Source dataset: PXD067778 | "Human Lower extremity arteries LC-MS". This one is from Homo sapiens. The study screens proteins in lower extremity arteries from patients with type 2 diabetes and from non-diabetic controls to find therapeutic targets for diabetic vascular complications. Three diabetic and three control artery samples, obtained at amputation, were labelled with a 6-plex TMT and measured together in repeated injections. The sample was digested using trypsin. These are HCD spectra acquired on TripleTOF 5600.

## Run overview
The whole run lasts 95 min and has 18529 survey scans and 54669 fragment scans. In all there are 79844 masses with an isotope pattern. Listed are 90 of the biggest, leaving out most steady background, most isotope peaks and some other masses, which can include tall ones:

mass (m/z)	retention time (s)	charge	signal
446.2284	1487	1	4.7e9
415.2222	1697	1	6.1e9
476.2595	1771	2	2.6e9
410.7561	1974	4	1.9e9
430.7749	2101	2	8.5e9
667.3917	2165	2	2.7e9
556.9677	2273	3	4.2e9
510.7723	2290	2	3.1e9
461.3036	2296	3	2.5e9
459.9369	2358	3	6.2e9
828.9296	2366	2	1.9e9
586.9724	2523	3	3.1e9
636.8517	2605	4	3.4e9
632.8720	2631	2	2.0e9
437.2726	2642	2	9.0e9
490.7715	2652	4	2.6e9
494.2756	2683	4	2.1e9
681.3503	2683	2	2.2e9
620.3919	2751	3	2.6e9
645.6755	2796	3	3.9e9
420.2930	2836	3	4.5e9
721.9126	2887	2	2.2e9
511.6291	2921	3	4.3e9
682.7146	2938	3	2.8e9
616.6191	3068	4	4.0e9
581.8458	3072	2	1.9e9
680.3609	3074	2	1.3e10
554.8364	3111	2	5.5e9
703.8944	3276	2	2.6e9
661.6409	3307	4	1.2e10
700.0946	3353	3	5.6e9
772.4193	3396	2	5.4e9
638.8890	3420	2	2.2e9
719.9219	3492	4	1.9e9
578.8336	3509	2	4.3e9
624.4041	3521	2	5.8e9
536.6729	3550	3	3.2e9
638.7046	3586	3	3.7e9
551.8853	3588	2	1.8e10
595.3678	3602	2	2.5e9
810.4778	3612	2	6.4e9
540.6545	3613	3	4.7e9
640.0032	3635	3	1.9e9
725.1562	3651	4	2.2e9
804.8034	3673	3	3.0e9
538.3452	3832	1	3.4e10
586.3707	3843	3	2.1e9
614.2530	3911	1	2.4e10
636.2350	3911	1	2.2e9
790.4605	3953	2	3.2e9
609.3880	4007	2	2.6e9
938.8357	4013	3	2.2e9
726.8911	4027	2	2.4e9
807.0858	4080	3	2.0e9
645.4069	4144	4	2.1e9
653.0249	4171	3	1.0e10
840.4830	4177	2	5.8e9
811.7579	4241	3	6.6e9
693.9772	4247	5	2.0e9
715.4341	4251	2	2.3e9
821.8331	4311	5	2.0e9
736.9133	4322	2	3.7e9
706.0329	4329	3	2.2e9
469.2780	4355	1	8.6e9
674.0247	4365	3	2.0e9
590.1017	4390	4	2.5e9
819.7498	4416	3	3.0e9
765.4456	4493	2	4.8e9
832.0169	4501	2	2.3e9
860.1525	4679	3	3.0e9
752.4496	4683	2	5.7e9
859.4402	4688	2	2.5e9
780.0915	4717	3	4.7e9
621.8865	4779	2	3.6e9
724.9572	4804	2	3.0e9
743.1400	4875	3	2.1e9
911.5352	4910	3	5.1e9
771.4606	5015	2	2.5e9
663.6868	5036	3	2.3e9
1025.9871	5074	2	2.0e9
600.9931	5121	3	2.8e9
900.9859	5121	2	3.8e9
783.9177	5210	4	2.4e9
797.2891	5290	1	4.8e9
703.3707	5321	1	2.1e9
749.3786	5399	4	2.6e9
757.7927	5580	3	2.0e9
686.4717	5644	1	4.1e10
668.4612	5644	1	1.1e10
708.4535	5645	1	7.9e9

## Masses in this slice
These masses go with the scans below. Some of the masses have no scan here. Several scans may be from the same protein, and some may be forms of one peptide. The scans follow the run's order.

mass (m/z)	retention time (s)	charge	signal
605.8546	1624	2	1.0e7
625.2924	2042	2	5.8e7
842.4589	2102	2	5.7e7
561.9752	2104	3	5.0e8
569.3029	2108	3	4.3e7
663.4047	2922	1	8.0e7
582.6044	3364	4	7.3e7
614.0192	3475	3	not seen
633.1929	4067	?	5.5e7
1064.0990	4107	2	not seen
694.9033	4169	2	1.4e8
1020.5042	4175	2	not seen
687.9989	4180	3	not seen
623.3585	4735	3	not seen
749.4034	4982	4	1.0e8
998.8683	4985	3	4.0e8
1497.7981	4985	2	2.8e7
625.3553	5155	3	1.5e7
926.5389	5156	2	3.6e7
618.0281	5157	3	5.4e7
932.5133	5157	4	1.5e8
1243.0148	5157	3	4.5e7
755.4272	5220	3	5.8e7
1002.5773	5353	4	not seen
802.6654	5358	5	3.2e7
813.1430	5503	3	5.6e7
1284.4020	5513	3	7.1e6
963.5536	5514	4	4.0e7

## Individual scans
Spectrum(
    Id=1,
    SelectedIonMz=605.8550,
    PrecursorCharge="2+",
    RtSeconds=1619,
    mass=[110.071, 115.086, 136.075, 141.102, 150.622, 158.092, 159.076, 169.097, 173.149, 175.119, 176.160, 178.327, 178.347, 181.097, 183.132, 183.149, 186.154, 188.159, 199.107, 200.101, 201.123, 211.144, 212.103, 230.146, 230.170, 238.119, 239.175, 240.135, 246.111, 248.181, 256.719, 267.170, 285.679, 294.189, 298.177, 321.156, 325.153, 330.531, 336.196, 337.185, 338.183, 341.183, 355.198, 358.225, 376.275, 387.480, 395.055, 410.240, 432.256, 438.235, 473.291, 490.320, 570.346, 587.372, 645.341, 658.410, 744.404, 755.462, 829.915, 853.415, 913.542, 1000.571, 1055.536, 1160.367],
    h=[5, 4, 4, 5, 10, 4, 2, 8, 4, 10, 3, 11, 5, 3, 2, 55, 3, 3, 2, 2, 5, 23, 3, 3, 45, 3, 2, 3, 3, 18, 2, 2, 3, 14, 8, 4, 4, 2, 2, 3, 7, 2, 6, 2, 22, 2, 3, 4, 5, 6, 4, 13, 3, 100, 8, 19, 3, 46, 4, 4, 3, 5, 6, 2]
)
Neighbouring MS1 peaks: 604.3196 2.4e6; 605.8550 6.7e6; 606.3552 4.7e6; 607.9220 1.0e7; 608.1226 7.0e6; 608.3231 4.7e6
Plausible peptides:
1. PLSGTPAPNK(tmt): secure, 99%
Fragment annotation: 141.10 [internal PA-CO], 159.08 [internal GT], 169.10 [internal PA], 181.10 [internal TP-H2O], 183.15 [a2], 199.11 [internal TP], 201.12 [internal LS], 211.14 [b2], 212.10 [internal PN], 230.17 [intact tag], 246.11 [internal SGT], 298.18 [b3], 337.19 [b4-H2O], 355.20 [b4], 376.28 [y1], 438.24 [b5-H2O], 473.29 [y2-NH3], 490.32 [y2], 570.35 [y3-NH3], 587.37 [y3], 658.41 [y4], 755.46 [y5], 1000.57 [y8]

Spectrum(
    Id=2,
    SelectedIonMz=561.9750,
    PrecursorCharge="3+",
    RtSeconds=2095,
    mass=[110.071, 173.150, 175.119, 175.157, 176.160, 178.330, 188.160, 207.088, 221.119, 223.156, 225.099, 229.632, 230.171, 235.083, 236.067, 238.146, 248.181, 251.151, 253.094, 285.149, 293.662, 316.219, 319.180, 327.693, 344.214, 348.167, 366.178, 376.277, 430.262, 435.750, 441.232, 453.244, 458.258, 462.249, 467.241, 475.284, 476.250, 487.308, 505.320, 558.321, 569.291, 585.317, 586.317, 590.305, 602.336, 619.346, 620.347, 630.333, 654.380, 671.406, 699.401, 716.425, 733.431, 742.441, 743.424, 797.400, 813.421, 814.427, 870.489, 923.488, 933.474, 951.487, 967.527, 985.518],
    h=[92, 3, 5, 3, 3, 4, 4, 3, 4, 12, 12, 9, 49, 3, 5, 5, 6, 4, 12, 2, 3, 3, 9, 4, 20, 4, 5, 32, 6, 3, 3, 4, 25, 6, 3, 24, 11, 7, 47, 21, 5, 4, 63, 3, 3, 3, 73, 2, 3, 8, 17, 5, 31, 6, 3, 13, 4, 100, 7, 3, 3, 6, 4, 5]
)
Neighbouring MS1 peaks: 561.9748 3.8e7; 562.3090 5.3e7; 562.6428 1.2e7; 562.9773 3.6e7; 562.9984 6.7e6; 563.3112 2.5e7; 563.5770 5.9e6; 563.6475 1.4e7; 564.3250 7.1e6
Plausible peptides:
1. (tmt)-NNQIDHIDEK(tmt): secure, 99%
Fragment annotation: 110.07 [Imm-H], 223.16 [internal HI-CO], 225.10 [internal DH-CO], 230.17 [intact tag], 251.15 [internal HI], 253.09 [internal DH], 316.22 [a1], 344.21 [b1], 366.18 [internal IDH], 376.28 [y1], 430.26 [a2], 435.75 [y5^2+], 441.23 [b2-NH3], 458.26 [b2], 467.24 [b6-H2O^2+], 476.25 [b6^2+], 487.31 [y2-H2O], 505.32 [y2], 558.32 [a3], 569.29 [b3-NH3], 586.32 [b3], 590.31 [b8^2+], 602.34 [y3-H2O], 620.35 [y3], 671.41 [a4], 699.40 [b4], 733.43 [y4], 797.40 [b5-NH3], 814.43 [b5], 870.49 [y5], 923.49 [a6], 933.47 [b6-H2O], 951.49 [b6], 985.52 [y6]

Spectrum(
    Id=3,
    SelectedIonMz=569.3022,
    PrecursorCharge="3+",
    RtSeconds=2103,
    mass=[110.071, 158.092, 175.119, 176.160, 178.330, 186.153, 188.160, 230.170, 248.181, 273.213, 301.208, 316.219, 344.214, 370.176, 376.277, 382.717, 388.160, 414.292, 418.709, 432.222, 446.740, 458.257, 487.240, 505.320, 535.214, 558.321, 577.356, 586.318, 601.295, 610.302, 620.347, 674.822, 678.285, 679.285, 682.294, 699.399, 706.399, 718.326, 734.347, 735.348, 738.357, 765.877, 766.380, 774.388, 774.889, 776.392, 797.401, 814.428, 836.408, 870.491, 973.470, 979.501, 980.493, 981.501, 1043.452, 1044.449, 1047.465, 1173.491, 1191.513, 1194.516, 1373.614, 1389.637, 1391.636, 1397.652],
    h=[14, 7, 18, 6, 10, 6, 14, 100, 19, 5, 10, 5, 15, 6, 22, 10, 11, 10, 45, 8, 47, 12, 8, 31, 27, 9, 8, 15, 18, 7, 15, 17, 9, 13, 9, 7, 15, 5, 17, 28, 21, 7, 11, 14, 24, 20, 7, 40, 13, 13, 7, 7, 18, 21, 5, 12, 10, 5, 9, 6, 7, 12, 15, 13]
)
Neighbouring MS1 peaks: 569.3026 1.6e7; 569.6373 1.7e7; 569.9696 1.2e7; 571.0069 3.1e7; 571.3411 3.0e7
Relative to scan 2, this peptide measures about 21.98 Da heavier. The peaks in common include scan 2's b1, b2, b3, b4, y1, y2, y3 and y5. Moved by the same mass, divided by the ion's charge: that scan's b5 to 836.41, b6 to 973.47, b6^2+ to 487.24, b8^2+ to 601.30.
Plausible peptides:
1. (tmt)-NNQIDHIDEK(tmt) with a sodium ion in place of a proton (+21.982 Da) (unlocalised): probable, 90%
Fragment annotation: 110.07 [Imm-H], 230.17 [intact tag], 316.22 [a1], 344.21 [b1], 376.28 [y1], 388.16 [internal ID(na)H], 458.26 [b2], 487.24 [b6^2+], 505.32 [y2], 558.32 [a3], 586.32 [b3], 601.30 [b8^2+], 620.35 [y3], 699.40 [b4], 836.41 [b5], 870.49 [y5], 973.47 [b6]

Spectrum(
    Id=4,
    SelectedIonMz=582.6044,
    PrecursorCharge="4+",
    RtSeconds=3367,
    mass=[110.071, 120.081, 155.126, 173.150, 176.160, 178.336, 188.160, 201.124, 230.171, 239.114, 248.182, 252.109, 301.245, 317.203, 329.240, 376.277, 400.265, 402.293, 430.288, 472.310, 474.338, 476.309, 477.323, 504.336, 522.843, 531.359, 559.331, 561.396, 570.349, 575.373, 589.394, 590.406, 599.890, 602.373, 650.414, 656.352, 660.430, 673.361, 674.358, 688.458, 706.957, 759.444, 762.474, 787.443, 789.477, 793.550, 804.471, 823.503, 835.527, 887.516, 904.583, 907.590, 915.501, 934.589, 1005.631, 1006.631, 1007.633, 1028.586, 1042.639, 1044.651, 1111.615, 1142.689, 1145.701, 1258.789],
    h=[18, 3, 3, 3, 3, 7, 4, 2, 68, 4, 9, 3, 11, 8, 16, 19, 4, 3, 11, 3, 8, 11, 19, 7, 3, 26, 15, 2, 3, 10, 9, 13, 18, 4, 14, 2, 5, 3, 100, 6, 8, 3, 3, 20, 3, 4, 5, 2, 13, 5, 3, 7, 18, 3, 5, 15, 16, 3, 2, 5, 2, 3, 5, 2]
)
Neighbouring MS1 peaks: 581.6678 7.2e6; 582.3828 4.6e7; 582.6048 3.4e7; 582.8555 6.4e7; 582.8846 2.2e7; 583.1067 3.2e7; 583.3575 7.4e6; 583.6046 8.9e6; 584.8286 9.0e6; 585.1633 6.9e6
Plausible peptides:
1. (tmt)-SLEDLQLTHNK(tmt)ITK(tmt): secure, 99%
Fragment annotation: 110.07 [Imm-H], 230.17 [intact tag], 239.11 [internal TH], 252.11 [internal HN], 317.20 [b1], 376.28 [y1], 400.27 [y6^3+], 402.29 [a2], 430.29 [b2], 472.31 [internal NK(tmt)], 474.34 [y4^2+], 477.32 [y2], 522.84 [y5-NH3^2+], 531.36 [y5^2+], 559.33 [b3], 590.41 [y3], 599.89 [y6^2+], 650.41 [y7^2+], 656.35 [b4-H2O], 674.36 [b4], 706.96 [y8^2+], 759.44 [a5], 762.47 [y9-NH3^2+], 787.44 [b5], 915.50 [b6], 1028.59 [b7], 1111.62 [b8-H2O]

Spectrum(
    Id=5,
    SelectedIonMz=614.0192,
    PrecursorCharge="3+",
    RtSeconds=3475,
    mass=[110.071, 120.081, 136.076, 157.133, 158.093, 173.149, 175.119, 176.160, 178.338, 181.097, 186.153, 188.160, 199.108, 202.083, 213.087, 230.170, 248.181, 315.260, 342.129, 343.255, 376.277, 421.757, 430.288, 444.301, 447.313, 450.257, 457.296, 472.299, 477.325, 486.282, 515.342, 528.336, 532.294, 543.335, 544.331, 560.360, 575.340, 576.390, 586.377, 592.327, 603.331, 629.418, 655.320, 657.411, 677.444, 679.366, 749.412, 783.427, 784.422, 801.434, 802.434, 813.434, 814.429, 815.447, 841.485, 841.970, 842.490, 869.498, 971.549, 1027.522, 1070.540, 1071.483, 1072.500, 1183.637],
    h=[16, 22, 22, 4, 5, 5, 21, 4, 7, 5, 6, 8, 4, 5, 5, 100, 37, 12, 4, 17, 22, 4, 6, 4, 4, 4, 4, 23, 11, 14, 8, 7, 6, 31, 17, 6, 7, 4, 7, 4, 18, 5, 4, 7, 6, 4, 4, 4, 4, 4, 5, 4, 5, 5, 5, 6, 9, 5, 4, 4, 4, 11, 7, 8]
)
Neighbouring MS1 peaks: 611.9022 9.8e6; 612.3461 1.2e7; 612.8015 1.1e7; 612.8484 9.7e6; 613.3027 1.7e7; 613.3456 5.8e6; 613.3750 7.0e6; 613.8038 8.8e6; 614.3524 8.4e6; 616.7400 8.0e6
Plausible peptides:
1. (tmt)-ISNIPDEYFK(tmt)R: secure, 99%
Fragment annotation: 120.08 [Imm-F], 136.08 [Imm-Y], 158.09 [y1-NH3], 175.12 [y1], 230.17 [intact tag], 315.26 [a1], 342.13 [internal PDE], 343.26 [b1], 421.76 [y4^2+], 430.29 [b2], 486.28 [y5^2+], 515.34 [y2-NH3], 544.33 [b3], 592.33 [y7^2+], 629.42 [a4], 657.41 [b4], 749.41 [y10^2+], 869.50 [b6], 971.55 [y5], 1183.64 [y7]
Probable co-eluting peptide: (tmt)-STGGAPTFNVTVTK(tmt), 3+, precursor 613.35. Ions: 376.28 [y1], 477.33 [y2], 532.29 [b4], 603.33 [b5], 677.44 [y4], 801.43 [b7]

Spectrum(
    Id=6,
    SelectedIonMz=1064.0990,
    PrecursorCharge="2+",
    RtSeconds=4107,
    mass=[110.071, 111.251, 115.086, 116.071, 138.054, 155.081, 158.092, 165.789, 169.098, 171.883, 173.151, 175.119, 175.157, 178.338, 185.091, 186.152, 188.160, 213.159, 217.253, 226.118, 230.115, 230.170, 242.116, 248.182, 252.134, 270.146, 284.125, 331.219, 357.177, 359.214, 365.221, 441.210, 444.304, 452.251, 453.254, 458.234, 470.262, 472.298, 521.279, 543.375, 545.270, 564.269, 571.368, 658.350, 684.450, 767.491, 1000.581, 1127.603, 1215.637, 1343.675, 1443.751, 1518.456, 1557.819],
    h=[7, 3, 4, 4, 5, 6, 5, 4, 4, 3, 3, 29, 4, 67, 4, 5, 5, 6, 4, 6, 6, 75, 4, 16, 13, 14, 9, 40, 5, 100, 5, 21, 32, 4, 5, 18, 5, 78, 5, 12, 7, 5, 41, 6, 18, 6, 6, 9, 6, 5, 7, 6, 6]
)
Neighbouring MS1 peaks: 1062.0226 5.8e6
Plausible peptides:
1. (tmt)-EIVLTQSPATLSLSPGER: secure, 99%
Fragment annotation: 155.08 [internal PG], 158.09 [y1-NH3], 169.10 [internal PA], 175.12 [y1], 185.09 [internal SP], 213.16 [internal IV], 230.12 [internal TQ], 230.17 [intact tag], 252.13 [internal PAT-H2O], 270.15 [internal PAT], 284.13 [internal PGE], 331.22 [a1], 357.18 [internal SPAT], 359.21 [b1], 441.21 [y4-NH3], 444.30 [a2], 458.23 [y4], 470.26 [internal PATLS], 472.30 [b2], 543.38 [a3], 545.27 [y5], 571.37 [b3], 658.35 [y6], 684.45 [b4], 767.49 [b5-H2O], 1000.58 [b7], 1127.60 [y11], 1443.75 [y14]

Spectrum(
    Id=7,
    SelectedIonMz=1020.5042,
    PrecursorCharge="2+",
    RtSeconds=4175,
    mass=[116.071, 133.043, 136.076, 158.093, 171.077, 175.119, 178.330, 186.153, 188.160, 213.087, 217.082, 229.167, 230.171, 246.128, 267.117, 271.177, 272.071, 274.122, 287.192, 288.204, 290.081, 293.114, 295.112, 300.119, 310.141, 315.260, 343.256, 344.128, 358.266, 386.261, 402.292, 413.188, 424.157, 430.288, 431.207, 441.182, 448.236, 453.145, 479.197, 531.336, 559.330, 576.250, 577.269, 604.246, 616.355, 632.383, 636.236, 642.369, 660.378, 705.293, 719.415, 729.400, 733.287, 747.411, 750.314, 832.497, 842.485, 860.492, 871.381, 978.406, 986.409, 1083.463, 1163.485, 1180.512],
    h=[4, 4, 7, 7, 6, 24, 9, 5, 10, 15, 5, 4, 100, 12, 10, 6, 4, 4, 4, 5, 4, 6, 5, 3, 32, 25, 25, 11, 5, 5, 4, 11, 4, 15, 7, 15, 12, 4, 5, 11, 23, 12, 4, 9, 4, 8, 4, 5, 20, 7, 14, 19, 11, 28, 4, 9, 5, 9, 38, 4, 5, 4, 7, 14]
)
Plausible peptides:
1. (tmt)-ISETSLPPDMYEC(cam)LR: secure, 99%
Fragment annotation: 133.04 [Imm-C(cam)], 136.08 [Imm-Y], 158.09 [y1-NH3], 175.12 [y1], 213.09 [internal PD], 217.08 [internal SE], 230.17 [intact tag], 246.13 [internal C(cam)L-CO], 267.12 [internal MY-CO], 271.18 [y2-NH3], 272.07 [internal EC(cam)-H2O], 274.12 [internal C(cam)L], 288.20 [y2], 290.08 [internal EC(cam)], 293.11 [internal YE], 295.11 [internal MY], 310.14 [internal PPD], 315.26 [a1], 343.26 [b1], 344.13 [internal PDM], 402.29 [a2], 424.16 [internal MYE], 430.29 [b2], 431.21 [y3-NH3], 441.18 [internal PPDM], 448.24 [y3], 453.15 [internal YEC(cam)], 531.34 [a3], 559.33 [b3], 604.25 [internal PPDMY], 632.38 [a4], 636.24 [internal PDMYE], 642.37 [b4-H2O], 660.38 [b4], 719.42 [a5], 729.40 [b5-H2O], 733.29 [internal PPDMYE], 747.41 [b5], 832.50 [a6], 842.49 [b6-H2O], 860.49 [b6], 871.38 [y6], 986.41 [y7], 1083.46 [y8], 1163.49 [y9-NH3], 1180.51 [y9]

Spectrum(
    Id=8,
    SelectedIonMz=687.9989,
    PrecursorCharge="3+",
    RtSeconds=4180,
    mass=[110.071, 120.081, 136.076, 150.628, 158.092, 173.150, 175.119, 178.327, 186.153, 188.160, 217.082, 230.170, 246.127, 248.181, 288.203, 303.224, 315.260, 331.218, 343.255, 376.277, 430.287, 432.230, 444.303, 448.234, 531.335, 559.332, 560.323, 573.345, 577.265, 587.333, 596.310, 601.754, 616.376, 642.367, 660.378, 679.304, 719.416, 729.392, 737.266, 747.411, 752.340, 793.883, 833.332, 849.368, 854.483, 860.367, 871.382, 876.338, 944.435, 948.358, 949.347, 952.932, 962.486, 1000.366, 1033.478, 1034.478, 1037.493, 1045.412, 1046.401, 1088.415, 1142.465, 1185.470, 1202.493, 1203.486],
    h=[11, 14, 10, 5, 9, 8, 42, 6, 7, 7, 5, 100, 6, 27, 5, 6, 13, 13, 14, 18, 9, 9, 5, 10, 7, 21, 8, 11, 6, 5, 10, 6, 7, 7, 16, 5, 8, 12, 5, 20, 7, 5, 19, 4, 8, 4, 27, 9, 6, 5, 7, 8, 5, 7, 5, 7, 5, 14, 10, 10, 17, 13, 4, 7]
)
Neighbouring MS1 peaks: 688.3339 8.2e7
Against scan 7, the neutral mass is about 21.98 Da heavier. The peaks in common include that scan's b2, b3, b4, b5, y1, y2, y3 and y6. Shifted by that mass: that scan's y9 to 1202.49.
Plausible peptides:
1. (tmt)-ISETSLPPDMYEC(cam)LR, carrying a sodium ion in place of a proton (+21.982 Da) at an undetermined site: probable, 90%
Fragment annotation: 136.08 [Imm-Y], 158.09 [y1-NH3], 175.12 [y1], 230.17 [intact tag], 288.20 [y2], 315.26 [a1], 343.26 [b1], 430.29 [b2], 448.23 [y3], 531.34 [a3], 559.33 [b3], 601.75 [y9^2+], 642.37 [b4-H2O], 660.38 [b4], 719.42 [a5], 729.39 [b5-H2O], 747.41 [b5], 752.34 [y12^2+], 860.37 [y14^2+], 871.38 [y6], 1088.42 [y8-NH3], 1185.47 [y9-NH3], 1202.49 [y9]

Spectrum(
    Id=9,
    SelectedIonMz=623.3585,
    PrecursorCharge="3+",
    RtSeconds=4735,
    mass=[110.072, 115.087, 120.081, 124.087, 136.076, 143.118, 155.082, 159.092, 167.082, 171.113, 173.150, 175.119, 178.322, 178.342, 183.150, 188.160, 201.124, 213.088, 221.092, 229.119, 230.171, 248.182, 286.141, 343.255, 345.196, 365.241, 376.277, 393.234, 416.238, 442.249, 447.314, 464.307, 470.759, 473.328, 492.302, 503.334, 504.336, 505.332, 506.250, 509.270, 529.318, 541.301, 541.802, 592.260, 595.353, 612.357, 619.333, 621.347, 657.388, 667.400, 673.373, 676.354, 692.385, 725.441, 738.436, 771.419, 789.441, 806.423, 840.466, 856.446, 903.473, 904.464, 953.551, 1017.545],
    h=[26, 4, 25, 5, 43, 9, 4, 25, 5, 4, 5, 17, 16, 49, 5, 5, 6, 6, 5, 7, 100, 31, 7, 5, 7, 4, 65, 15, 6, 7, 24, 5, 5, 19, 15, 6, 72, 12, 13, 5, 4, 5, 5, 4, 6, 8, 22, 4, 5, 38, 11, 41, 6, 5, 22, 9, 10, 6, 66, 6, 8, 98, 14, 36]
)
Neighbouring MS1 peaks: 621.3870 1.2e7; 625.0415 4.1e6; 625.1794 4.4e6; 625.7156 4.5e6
Plausible peptides:
1. (tmt)-M(ox)ELGIDLLAYGAK(tmt): secure, 99%
Fragment annotation: 136.08 [Imm-Y], 143.12 [internal LG-CO], 171.11 [internal LG], 201.12 [internal ID-CO], 221.09 [internal YG], 229.12 [internal ID], 230.17 [intact tag], 286.14 [internal GID], 376.28 [y1], 442.25 [b2-CH4SO], 447.31 [y2], 504.34 [y3], 506.25 [b2], 612.36 [b4-CH4SO], 619.33 [b3], 667.40 [y4], 676.35 [b4], 725.44 [b5-CH4SO], 738.44 [y5], 789.44 [b5], 840.47 [b6-CH4SO], 904.46 [b6], 953.55 [b7-CH4SO], 1017.55 [b7]

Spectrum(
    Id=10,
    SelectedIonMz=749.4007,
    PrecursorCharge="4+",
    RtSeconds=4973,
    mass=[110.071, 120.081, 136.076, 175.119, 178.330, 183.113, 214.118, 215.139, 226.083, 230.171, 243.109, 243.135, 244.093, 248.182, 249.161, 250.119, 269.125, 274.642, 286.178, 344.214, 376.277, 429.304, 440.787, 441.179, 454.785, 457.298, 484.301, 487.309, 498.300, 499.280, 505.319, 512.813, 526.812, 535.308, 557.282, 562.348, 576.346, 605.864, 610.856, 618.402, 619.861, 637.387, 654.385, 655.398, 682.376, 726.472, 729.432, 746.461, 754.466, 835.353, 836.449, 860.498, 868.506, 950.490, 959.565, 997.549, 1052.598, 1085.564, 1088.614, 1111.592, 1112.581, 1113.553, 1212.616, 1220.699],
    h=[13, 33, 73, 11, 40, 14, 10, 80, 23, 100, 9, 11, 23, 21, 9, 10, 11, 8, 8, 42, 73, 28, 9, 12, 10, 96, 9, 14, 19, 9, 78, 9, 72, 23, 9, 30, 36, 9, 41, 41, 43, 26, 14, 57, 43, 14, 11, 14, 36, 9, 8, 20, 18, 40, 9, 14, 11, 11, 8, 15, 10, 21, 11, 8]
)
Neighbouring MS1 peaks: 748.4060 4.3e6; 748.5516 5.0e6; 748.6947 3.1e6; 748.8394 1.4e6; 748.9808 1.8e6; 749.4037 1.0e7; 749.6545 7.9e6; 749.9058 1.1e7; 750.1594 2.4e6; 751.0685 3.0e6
Plausible peptides:
1. (tmt)-NIPTVNENLENYYLEVNQLEK(tmt): secure, 99%
Fragment annotation: 136.08 [Imm-Y], 214.12 [internal VN], 215.14 [internal LE-CO], 226.08 [internal NE-H2O], 230.17 [intact tag], 243.11 [internal NQ], 243.14 [internal LE], 244.09 [internal NE], 344.21 [b1], 376.28 [y1], 429.30 [a2], 441.18 [internal NYY], 457.30 [b2], 487.31 [y2-H2O], 505.32 [y2], 618.40 [y3], 637.39 [b4-H2O], 655.40 [b4], 726.47 [a5], 729.43 [y4-NH3], 746.46 [y4], 754.47 [b5], 860.50 [y5], 868.51 [b6], 959.57 [y6], 997.55 [b7], 1088.61 [y7], 1111.59 [b8], 1212.62 [y18-NH3^2+]

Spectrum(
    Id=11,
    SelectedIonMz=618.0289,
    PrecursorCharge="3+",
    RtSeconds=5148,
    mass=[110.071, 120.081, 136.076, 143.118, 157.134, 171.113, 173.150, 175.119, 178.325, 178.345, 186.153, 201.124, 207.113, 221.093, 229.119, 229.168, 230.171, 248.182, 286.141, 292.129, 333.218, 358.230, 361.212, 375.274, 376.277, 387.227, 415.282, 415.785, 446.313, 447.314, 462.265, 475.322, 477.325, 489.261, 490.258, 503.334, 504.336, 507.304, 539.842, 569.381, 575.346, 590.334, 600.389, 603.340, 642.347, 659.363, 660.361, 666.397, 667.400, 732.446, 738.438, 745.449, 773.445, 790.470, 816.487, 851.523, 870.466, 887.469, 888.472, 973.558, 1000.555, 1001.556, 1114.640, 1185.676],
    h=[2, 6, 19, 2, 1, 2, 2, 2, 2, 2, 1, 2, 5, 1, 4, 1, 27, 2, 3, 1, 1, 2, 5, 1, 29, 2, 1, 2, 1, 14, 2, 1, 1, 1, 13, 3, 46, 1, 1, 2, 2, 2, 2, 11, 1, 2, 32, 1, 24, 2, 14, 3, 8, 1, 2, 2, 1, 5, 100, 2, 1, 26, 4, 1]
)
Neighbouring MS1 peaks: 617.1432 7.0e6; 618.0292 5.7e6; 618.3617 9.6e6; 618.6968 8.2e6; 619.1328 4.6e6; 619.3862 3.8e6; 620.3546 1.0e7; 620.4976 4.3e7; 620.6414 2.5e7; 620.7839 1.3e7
Relative to scan 9, this peptide measures about 15.99 Da lighter. Shared peaks include that scan's y1, y2, y3, y4 and y5. Moved by the same mass: that scan's b2 to 490.26, b3 to 603.34, b4 to 660.36, b5 to 773.45, b6 to 888.47.
Plausible peptides:
1. (tmt)-MELGIDLLAYGAK(tmt): secure, 99%
Fragment annotation: 136.08 [Imm-Y], 143.12 [internal LG-CO], 171.11 [internal LG], 201.12 [internal ID-CO], 221.09 [internal YG], 229.12 [internal ID], 230.17 [intact tag], 286.14 [internal GID], 292.13 [internal AYG], 333.22 [a1], 361.21 [b1], 376.28 [y1], 447.31 [y2], 462.27 [a2], 490.26 [b2], 504.34 [y3], 575.35 [a3], 603.34 [b3], 642.35 [b4-H2O], 660.36 [b4], 667.40 [y4], 738.44 [y5], 745.45 [a5], 773.45 [b5], 851.52 [y6], 870.47 [b6-H2O], 888.47 [b6], 973.56 [a7], 1001.56 [b7], 1114.64 [b8], 1185.68 [b9]

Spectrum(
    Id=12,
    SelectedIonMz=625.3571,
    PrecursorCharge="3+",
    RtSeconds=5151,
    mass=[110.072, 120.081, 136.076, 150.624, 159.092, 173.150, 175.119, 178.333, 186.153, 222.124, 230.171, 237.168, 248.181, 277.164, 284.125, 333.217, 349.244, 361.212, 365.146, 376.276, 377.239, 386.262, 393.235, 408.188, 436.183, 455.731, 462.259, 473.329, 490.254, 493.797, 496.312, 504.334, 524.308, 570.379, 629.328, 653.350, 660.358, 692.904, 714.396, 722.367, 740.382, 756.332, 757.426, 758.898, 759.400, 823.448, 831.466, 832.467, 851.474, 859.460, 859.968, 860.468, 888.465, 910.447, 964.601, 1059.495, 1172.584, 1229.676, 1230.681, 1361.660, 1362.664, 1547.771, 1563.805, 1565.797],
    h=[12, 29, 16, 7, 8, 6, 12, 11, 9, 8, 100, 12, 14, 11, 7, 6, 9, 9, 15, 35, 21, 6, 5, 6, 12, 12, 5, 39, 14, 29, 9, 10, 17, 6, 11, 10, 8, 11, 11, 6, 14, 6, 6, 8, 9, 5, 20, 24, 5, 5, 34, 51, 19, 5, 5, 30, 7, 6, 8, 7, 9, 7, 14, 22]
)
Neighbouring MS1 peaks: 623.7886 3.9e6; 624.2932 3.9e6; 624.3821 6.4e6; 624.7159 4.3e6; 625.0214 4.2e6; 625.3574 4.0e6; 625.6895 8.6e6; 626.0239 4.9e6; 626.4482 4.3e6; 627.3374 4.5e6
Plausible peptides:
1. (tmt)-MELGIDLLAYGAK(tmt) and a sodium ion in place of a proton (+21.982 Da), position not fixed by the fragments: uncertain, 40%
2. something else: uncertain, 60%
Fragment annotation: 136.08 [Imm-Y], 230.17 [intact tag], 333.22 [a1], 361.21 [b1], 376.28 [y1], 462.26 [a2], 490.25 [b2], 504.33 [y3], 660.36 [b4], 692.90 [y11^2+], 757.43 [y12^2+], 910.45 [b6], 964.60 [y7]

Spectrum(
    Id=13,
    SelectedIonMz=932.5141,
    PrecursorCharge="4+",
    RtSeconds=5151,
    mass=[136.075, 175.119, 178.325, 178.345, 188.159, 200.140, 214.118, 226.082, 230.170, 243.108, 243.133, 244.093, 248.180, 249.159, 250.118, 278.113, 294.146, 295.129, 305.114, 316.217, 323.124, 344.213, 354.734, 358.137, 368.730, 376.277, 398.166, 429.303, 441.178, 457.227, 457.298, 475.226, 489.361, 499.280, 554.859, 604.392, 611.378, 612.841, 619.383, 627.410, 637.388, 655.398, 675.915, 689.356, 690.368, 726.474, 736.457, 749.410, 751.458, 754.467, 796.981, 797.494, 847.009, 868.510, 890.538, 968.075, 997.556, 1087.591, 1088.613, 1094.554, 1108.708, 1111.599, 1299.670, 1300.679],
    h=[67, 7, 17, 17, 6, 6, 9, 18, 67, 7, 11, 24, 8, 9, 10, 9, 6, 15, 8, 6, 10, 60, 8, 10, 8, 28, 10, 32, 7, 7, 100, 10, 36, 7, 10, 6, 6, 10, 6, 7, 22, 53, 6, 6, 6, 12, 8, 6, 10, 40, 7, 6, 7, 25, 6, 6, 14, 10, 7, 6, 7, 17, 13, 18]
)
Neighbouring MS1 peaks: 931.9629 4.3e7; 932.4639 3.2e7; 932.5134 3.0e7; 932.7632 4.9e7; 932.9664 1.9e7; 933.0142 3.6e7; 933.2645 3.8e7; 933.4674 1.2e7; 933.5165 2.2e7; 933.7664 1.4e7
Compared with scan 10, the neutral mass is about 732.45 Da heavier. The peaks in common include that scan's b1, b2, b4, b5, b6, b7, b8 and y1.
Plausible peptides:
1. (tmt)-NIPTVNENLENYYLEVNQLEK(tmt)FDIK(tmt): secure, 99%
Fragment annotation: 136.08 [Imm-Y], 214.12 [internal VN], 226.08 [internal NE-H2O], 230.17 [intact tag], 243.11 [internal NQ], 243.13 [internal LE], 244.09 [internal NE], 250.12 [internal NY-CO], 278.11 [internal NY], 316.22 [a1], 344.21 [b1], 358.14 [internal NEN], 376.28 [y1], 429.30 [a2], 441.18 [internal NYY], 457.30 [b2], 489.36 [y2], 554.86 [y5^2+], 604.39 [y3], 619.38 [y6^2+], 637.39 [b4-H2O], 655.40 [b4], 726.47 [a5], 736.46 [b5-H2O], 749.41 [internal EK(tmt)FD], 751.46 [y4], 754.47 [b5], 796.98 [y9^2+], 868.51 [b6], 997.56 [b7], 1108.71 [y5], 1111.60 [b8]

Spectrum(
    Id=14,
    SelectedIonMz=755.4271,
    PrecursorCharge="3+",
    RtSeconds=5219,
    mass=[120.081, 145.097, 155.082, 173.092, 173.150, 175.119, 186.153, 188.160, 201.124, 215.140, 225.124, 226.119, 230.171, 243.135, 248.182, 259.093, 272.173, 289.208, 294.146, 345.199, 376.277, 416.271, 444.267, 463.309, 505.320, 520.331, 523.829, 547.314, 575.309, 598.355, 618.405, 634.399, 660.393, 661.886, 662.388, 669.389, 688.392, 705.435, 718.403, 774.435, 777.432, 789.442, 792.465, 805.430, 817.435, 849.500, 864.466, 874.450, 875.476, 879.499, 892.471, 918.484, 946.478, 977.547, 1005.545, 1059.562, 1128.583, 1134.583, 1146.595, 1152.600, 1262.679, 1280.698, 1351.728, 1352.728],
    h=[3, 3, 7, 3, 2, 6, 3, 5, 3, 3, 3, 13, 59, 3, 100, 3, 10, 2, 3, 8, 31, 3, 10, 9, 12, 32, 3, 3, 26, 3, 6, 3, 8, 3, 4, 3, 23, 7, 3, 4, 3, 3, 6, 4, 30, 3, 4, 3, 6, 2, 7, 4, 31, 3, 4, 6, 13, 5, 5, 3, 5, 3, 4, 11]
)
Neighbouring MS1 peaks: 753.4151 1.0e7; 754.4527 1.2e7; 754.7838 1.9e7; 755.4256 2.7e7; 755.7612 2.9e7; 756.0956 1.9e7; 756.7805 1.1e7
Plausible peptides:
1. (tmt)-DVMLEELSLLTN(deam)RGSK(tmt): probable, 90%
Fragment annotation: 201.12 [internal LS], 215.14 [internal LT], 225.12 [internal LE-H2O], 230.17 [intact tag], 243.14 [internal LE], 259.09 [internal EE], 345.20 [b1], 376.28 [y1], 416.27 [a2], 444.27 [b2], 463.31 [y2], 520.33 [y3], 547.31 [a3], 575.31 [b3], 660.39 [a4], 688.39 [b4], 774.44 [y5-NH3], 789.44 [a5], 817.44 [b5], 864.47 [b13-NH3^2+], 875.48 [y6-NH3], 918.48 [a6], 946.48 [b6], 1059.56 [b7], 1128.58 [b8-H2O], 1146.60 [b8]

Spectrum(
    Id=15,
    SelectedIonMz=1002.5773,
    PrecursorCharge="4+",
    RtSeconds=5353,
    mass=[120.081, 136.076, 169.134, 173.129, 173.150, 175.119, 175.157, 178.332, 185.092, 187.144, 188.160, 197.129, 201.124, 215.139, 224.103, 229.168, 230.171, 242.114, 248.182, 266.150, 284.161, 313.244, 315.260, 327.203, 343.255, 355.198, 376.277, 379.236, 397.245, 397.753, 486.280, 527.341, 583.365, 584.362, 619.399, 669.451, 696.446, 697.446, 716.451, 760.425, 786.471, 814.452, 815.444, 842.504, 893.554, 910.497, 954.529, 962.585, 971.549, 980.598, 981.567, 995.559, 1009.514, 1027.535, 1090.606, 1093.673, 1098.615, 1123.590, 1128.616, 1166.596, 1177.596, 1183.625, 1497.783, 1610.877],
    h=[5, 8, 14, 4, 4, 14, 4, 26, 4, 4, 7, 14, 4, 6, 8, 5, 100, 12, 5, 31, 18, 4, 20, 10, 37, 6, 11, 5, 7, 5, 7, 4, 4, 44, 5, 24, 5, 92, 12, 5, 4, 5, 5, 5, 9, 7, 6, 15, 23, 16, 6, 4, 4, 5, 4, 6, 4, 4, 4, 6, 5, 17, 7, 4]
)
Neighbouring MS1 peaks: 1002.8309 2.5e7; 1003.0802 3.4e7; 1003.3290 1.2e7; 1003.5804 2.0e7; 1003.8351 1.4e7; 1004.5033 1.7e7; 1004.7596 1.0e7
Compared with scan 5, this peptide measures about 2167.24 Da heavier. Recurring here: scan 5's b1, y1, y5, y5^2+ and y7.
Plausible peptides:
1. (tmt)-LPSGLPVSLLTLYLDNNK(tmt)ISNIPDEYFK(tmt)R: secure, 99%
Fragment annotation: 120.08 [Imm-F], 136.08 [Imm-Y], 169.13 [internal PV-CO], 173.13 [internal SL-CO], 175.12 [y1], 185.09 [internal PS], 187.14 [internal LT-CO], 197.13 [internal PV], 201.12 [internal SL], 215.14 [internal LT], 224.10 [internal PSG-H2O], 230.17 [intact tag], 242.11 [internal PSG], 266.15 [internal PVS-H2O], 284.16 [internal PVS], 315.26 [a1], 343.26 [b1], 355.20 [internal PSGL], 397.25 [internal LPVS], 486.28 [y5^2+], 527.34 [b3], 584.36 [b4], 669.45 [a5], 697.45 [b5], 842.50 [y4], 893.55 [b7], 954.53 [y5-NH3], 962.59 [b8-H2O], 971.55 [y5], 980.60 [b8], 1009.51 [internal PDEYFK(tmt)], 1093.67 [b9], 1098.62 [y14^2+], 1166.60 [y7-NH3], 1183.63 [y7], 1497.78 [y10], 1610.88 [y11]

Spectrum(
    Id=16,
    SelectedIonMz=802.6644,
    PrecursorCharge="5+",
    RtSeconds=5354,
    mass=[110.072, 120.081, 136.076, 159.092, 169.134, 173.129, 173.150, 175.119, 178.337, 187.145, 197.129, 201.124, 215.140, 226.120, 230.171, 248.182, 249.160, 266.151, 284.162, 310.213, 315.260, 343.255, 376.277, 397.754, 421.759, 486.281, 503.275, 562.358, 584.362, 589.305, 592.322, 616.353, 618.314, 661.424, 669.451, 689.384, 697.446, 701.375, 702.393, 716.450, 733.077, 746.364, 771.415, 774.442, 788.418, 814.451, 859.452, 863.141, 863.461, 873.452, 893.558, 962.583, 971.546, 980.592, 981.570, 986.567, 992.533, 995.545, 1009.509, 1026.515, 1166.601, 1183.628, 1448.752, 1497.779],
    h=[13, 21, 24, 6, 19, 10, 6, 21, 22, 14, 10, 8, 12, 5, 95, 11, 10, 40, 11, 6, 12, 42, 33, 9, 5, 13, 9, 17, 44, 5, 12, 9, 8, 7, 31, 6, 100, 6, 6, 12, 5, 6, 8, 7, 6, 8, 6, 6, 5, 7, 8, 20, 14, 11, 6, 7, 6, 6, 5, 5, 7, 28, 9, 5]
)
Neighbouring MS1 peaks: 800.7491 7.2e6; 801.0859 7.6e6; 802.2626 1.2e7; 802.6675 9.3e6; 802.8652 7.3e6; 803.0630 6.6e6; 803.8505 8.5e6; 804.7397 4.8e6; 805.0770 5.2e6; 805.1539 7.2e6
Plausible peptides:
1. (tmt)-LPSGLPVSLLTLYLDNNK(tmt)ISNIPDEYFK(tmt)R picked at isotope +2: favoured, 75%
2. (tmt)-LPSGLPVSLLTLYLDN(deam)NK(tmt)ISNIPDEYFK(tmt)R picked at isotope +1: outside chance, 5%
3. something else: outside chance, 20%
Fragment annotation for the leading candidate: 120.08 [Imm-F], 136.08 [Imm-Y], 169.13 [internal PV-CO], 173.13 [internal SL-CO], 175.12 [y1], 187.15 [internal LT-CO], 197.13 [internal PV], 201.12 [internal SL], 215.14 [internal LT], 230.17 [intact tag], 266.15 [internal PVS-H2O], 284.16 [internal PVS], 310.21 [internal LPV], 315.26 [a1], 343.26 [b1], 421.76 [y4^2+], 486.28 [y5^2+], 584.36 [b4], 592.32 [y7^2+], 669.45 [a5], 697.45 [b5], 701.38 [internal DNNK(tmt)], 863.14 [y17^3+], 893.56 [b7], 962.58 [b8-H2O], 971.55 [y5], 980.59 [b8], 1166.60 [y7-NH3], 1183.63 [y7], 1497.78 [y10]

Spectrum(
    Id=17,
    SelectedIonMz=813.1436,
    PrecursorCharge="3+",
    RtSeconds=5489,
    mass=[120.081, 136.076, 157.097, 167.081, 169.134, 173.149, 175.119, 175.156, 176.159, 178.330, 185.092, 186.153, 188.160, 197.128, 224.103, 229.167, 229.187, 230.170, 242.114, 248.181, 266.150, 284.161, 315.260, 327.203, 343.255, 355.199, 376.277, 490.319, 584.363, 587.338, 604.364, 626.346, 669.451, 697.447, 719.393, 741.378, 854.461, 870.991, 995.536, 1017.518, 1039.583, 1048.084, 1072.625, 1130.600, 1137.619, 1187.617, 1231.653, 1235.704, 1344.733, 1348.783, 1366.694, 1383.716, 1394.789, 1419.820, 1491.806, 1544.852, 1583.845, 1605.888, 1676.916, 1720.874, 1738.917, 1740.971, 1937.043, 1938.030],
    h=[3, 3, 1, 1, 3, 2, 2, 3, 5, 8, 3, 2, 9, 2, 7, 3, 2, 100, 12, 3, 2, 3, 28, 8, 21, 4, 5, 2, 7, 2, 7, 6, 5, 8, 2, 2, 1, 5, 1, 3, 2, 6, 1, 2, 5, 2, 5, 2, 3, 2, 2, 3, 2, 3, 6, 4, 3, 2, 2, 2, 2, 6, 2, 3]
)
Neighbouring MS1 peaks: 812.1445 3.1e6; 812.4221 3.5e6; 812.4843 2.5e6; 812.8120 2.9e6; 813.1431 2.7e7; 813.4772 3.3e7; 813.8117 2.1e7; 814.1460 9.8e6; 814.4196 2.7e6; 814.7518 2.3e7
Against scan 15, this peptide measures about 1569.87 Da lighter. Recurring here: that scan's b1, b4 and b5.
Plausible peptides:
1. (tmt)-LPSGLPVSLLTLYLDNNK(tmt), carrying a sodium ion in place of a proton (+21.982 Da) at an undetermined site: probable, 90%
Fragment annotation: 136.08 [Imm-Y], 224.10 [internal PSG-H2O], 230.17 [intact tag], 242.11 [internal PSG], 266.15 [internal PVS-H2O], 284.16 [internal PVS], 315.26 [a1], 343.26 [b1], 355.20 [internal PSGL], 376.28 [y1], 490.32 [y2], 584.36 [b4], 587.34 [y3-NH3], 604.36 [y3], 669.45 [a5], 697.45 [b5], 741.38 [y4], 854.46 [y5], 870.99 [y13^2+], 1017.52 [y6], 1039.58 [y17-NH3^2+], 1048.08 [y17^2+], 1130.60 [y7], 1231.65 [y8], 1344.73 [y9], 1544.85 [y11], 1740.97 [y13]

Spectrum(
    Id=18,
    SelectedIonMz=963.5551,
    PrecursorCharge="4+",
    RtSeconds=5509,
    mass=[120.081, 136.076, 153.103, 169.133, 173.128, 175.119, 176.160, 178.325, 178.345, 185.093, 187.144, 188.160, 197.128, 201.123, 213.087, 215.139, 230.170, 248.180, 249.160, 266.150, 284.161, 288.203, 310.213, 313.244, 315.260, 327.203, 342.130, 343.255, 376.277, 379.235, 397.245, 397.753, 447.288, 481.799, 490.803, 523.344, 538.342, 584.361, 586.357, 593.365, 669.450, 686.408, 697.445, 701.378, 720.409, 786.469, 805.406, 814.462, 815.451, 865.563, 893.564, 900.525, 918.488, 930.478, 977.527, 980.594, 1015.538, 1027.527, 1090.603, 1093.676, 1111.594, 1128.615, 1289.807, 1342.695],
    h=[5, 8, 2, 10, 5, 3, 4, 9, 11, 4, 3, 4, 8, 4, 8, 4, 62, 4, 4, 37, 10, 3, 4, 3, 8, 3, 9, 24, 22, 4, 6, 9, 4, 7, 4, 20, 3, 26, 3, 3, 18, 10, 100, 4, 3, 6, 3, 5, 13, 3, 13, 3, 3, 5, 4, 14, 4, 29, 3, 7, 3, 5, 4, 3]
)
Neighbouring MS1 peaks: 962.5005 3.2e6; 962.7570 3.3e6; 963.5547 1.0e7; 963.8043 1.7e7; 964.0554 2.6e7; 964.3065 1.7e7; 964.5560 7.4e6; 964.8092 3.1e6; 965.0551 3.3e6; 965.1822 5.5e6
Relative to scan 15, this peptide measures about 156.09 Da lighter. Recurring here: that scan's b1, b4, b5, b7, b8 and b9. Shifted by that mass: scan 15's y4 to 686.41 (y3 here), y5 to 815.45 (y4 here), y7 to 1027.53 (y6 here).
Plausible peptides:
1. (tmt)-LPSGLPVSLLTLYLDNNK(tmt)ISNIPDEYFK(tmt): probable, 90%
Fragment annotation: 120.08 [Imm-F], 136.08 [Imm-Y], 169.13 [internal PV-CO], 173.13 [internal SL-CO], 185.09 [internal PS], 187.14 [internal LT-CO], 197.13 [internal PV], 201.12 [internal SL], 213.09 [internal PD], 215.14 [internal LT], 230.17 [intact tag], 266.15 [internal PVS-H2O], 284.16 [internal PVS], 310.21 [internal LPV], 315.26 [a1], 342.13 [internal PDE], 343.26 [b1], 376.28 [y1], 397.25 [internal LPVS], 523.34 [y2], 584.36 [b4], 669.45 [a5], 686.41 [y3], 697.45 [b5], 701.38 [internal DNNK(tmt)], 815.45 [y4], 893.56 [b7], 930.48 [y5], 980.59 [b8], 1027.53 [y6], 1093.68 [b9], 1289.81 [b11-H2O]

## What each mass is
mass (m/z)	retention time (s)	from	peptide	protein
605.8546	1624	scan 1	PLSGTPAPNK(tmt)	MYOZ1
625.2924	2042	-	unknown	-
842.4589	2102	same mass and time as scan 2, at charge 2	(tmt)-NNQIDHIDEK(tmt)	LUM
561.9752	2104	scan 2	(tmt)-NNQIDHIDEK(tmt)	LUM
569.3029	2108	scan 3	(tmt)-NNQIDHIDEK(tmt) plus a sodium ion in place of a proton (+21.982 Da), site not determined	LUM
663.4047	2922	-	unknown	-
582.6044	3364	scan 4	(tmt)-SLEDLQLTHNK(tmt)ITK(tmt)	LUM
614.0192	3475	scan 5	(tmt)-ISNIPDEYFK(tmt)R	LUM
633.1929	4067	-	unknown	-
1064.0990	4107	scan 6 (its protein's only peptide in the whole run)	(tmt)-EIVLTQSPATLSLSPGER	IGKV3D-20 (or a close relative) (rests on one peptide)
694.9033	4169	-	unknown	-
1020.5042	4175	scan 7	(tmt)-ISETSLPPDMYEC(cam)LR	LUM
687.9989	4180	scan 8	(tmt)-ISETSLPPDMYEC(cam)LR with a sodium ion in place of a proton (+21.982 Da); the site is not settled	LUM
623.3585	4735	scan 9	(tmt)-M(ox)ELGIDLLAYGAK(tmt)	MYOZ1
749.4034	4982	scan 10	(tmt)-NIPTVNENLENYYLEVNQLEK(tmt)	LUM
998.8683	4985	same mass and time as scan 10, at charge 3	(tmt)-NIPTVNENLENYYLEVNQLEK(tmt)	LUM
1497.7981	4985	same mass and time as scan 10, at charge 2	(tmt)-NIPTVNENLENYYLEVNQLEK(tmt)	LUM
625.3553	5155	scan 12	(tmt)-MELGIDLLAYGAK(tmt) with a sodium ion in place of a proton (+21.982 Da) (unlocalised) (only a guess)	MYOZ1, if the peptide is right
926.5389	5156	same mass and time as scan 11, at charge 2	(tmt)-MELGIDLLAYGAK(tmt)	MYOZ1
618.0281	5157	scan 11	(tmt)-MELGIDLLAYGAK(tmt)	MYOZ1
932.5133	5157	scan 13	(tmt)-NIPTVNENLENYYLEVNQLEK(tmt)FDIK(tmt)	LUM
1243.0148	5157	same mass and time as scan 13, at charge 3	(tmt)-NIPTVNENLENYYLEVNQLEK(tmt)FDIK(tmt)	LUM
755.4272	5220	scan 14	(tmt)-DVMLEELSLLTN(deam)RGSK(tmt)	MYOZ1
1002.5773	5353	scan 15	(tmt)-LPSGLPVSLLTLYLDNNK(tmt)ISNIPDEYFK(tmt)R	LUM
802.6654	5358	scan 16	(tmt)-LPSGLPVSLLTLYLDNNK(tmt)ISNIPDEYFK(tmt)R picked at isotope +2 (uncertain)	LUM
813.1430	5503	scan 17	(tmt)-LPSGLPVSLLTLYLDNNK(tmt) + a sodium ion in place of a proton (+21.982 Da) (site open)	LUM
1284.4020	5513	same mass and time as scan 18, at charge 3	(tmt)-LPSGLPVSLLTLYLDNNK(tmt)ISNIPDEYFK(tmt)	LUM
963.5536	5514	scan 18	(tmt)-LPSGLPVSLLTLYLDNNK(tmt)ISNIPDEYFK(tmt)	LUM

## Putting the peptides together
- Scans 1, 9, 11 and 14: 3 peptides of Myozenin-1 (MYOZ1, Q9NP98). These scans cover residues 2-11, 43-58 and 200-212 of its 299 residues. Scan 12 may belong here too.
- Scans 2, 3, 4, 5, 7, 8, 10, 13, 15, 16, 17 and 18: 9 peptides of Lumican (LUM, P51884). These scans cover residues 75-84, 138-151, 199-227, 268-292 and 316-330 of its 338 residues.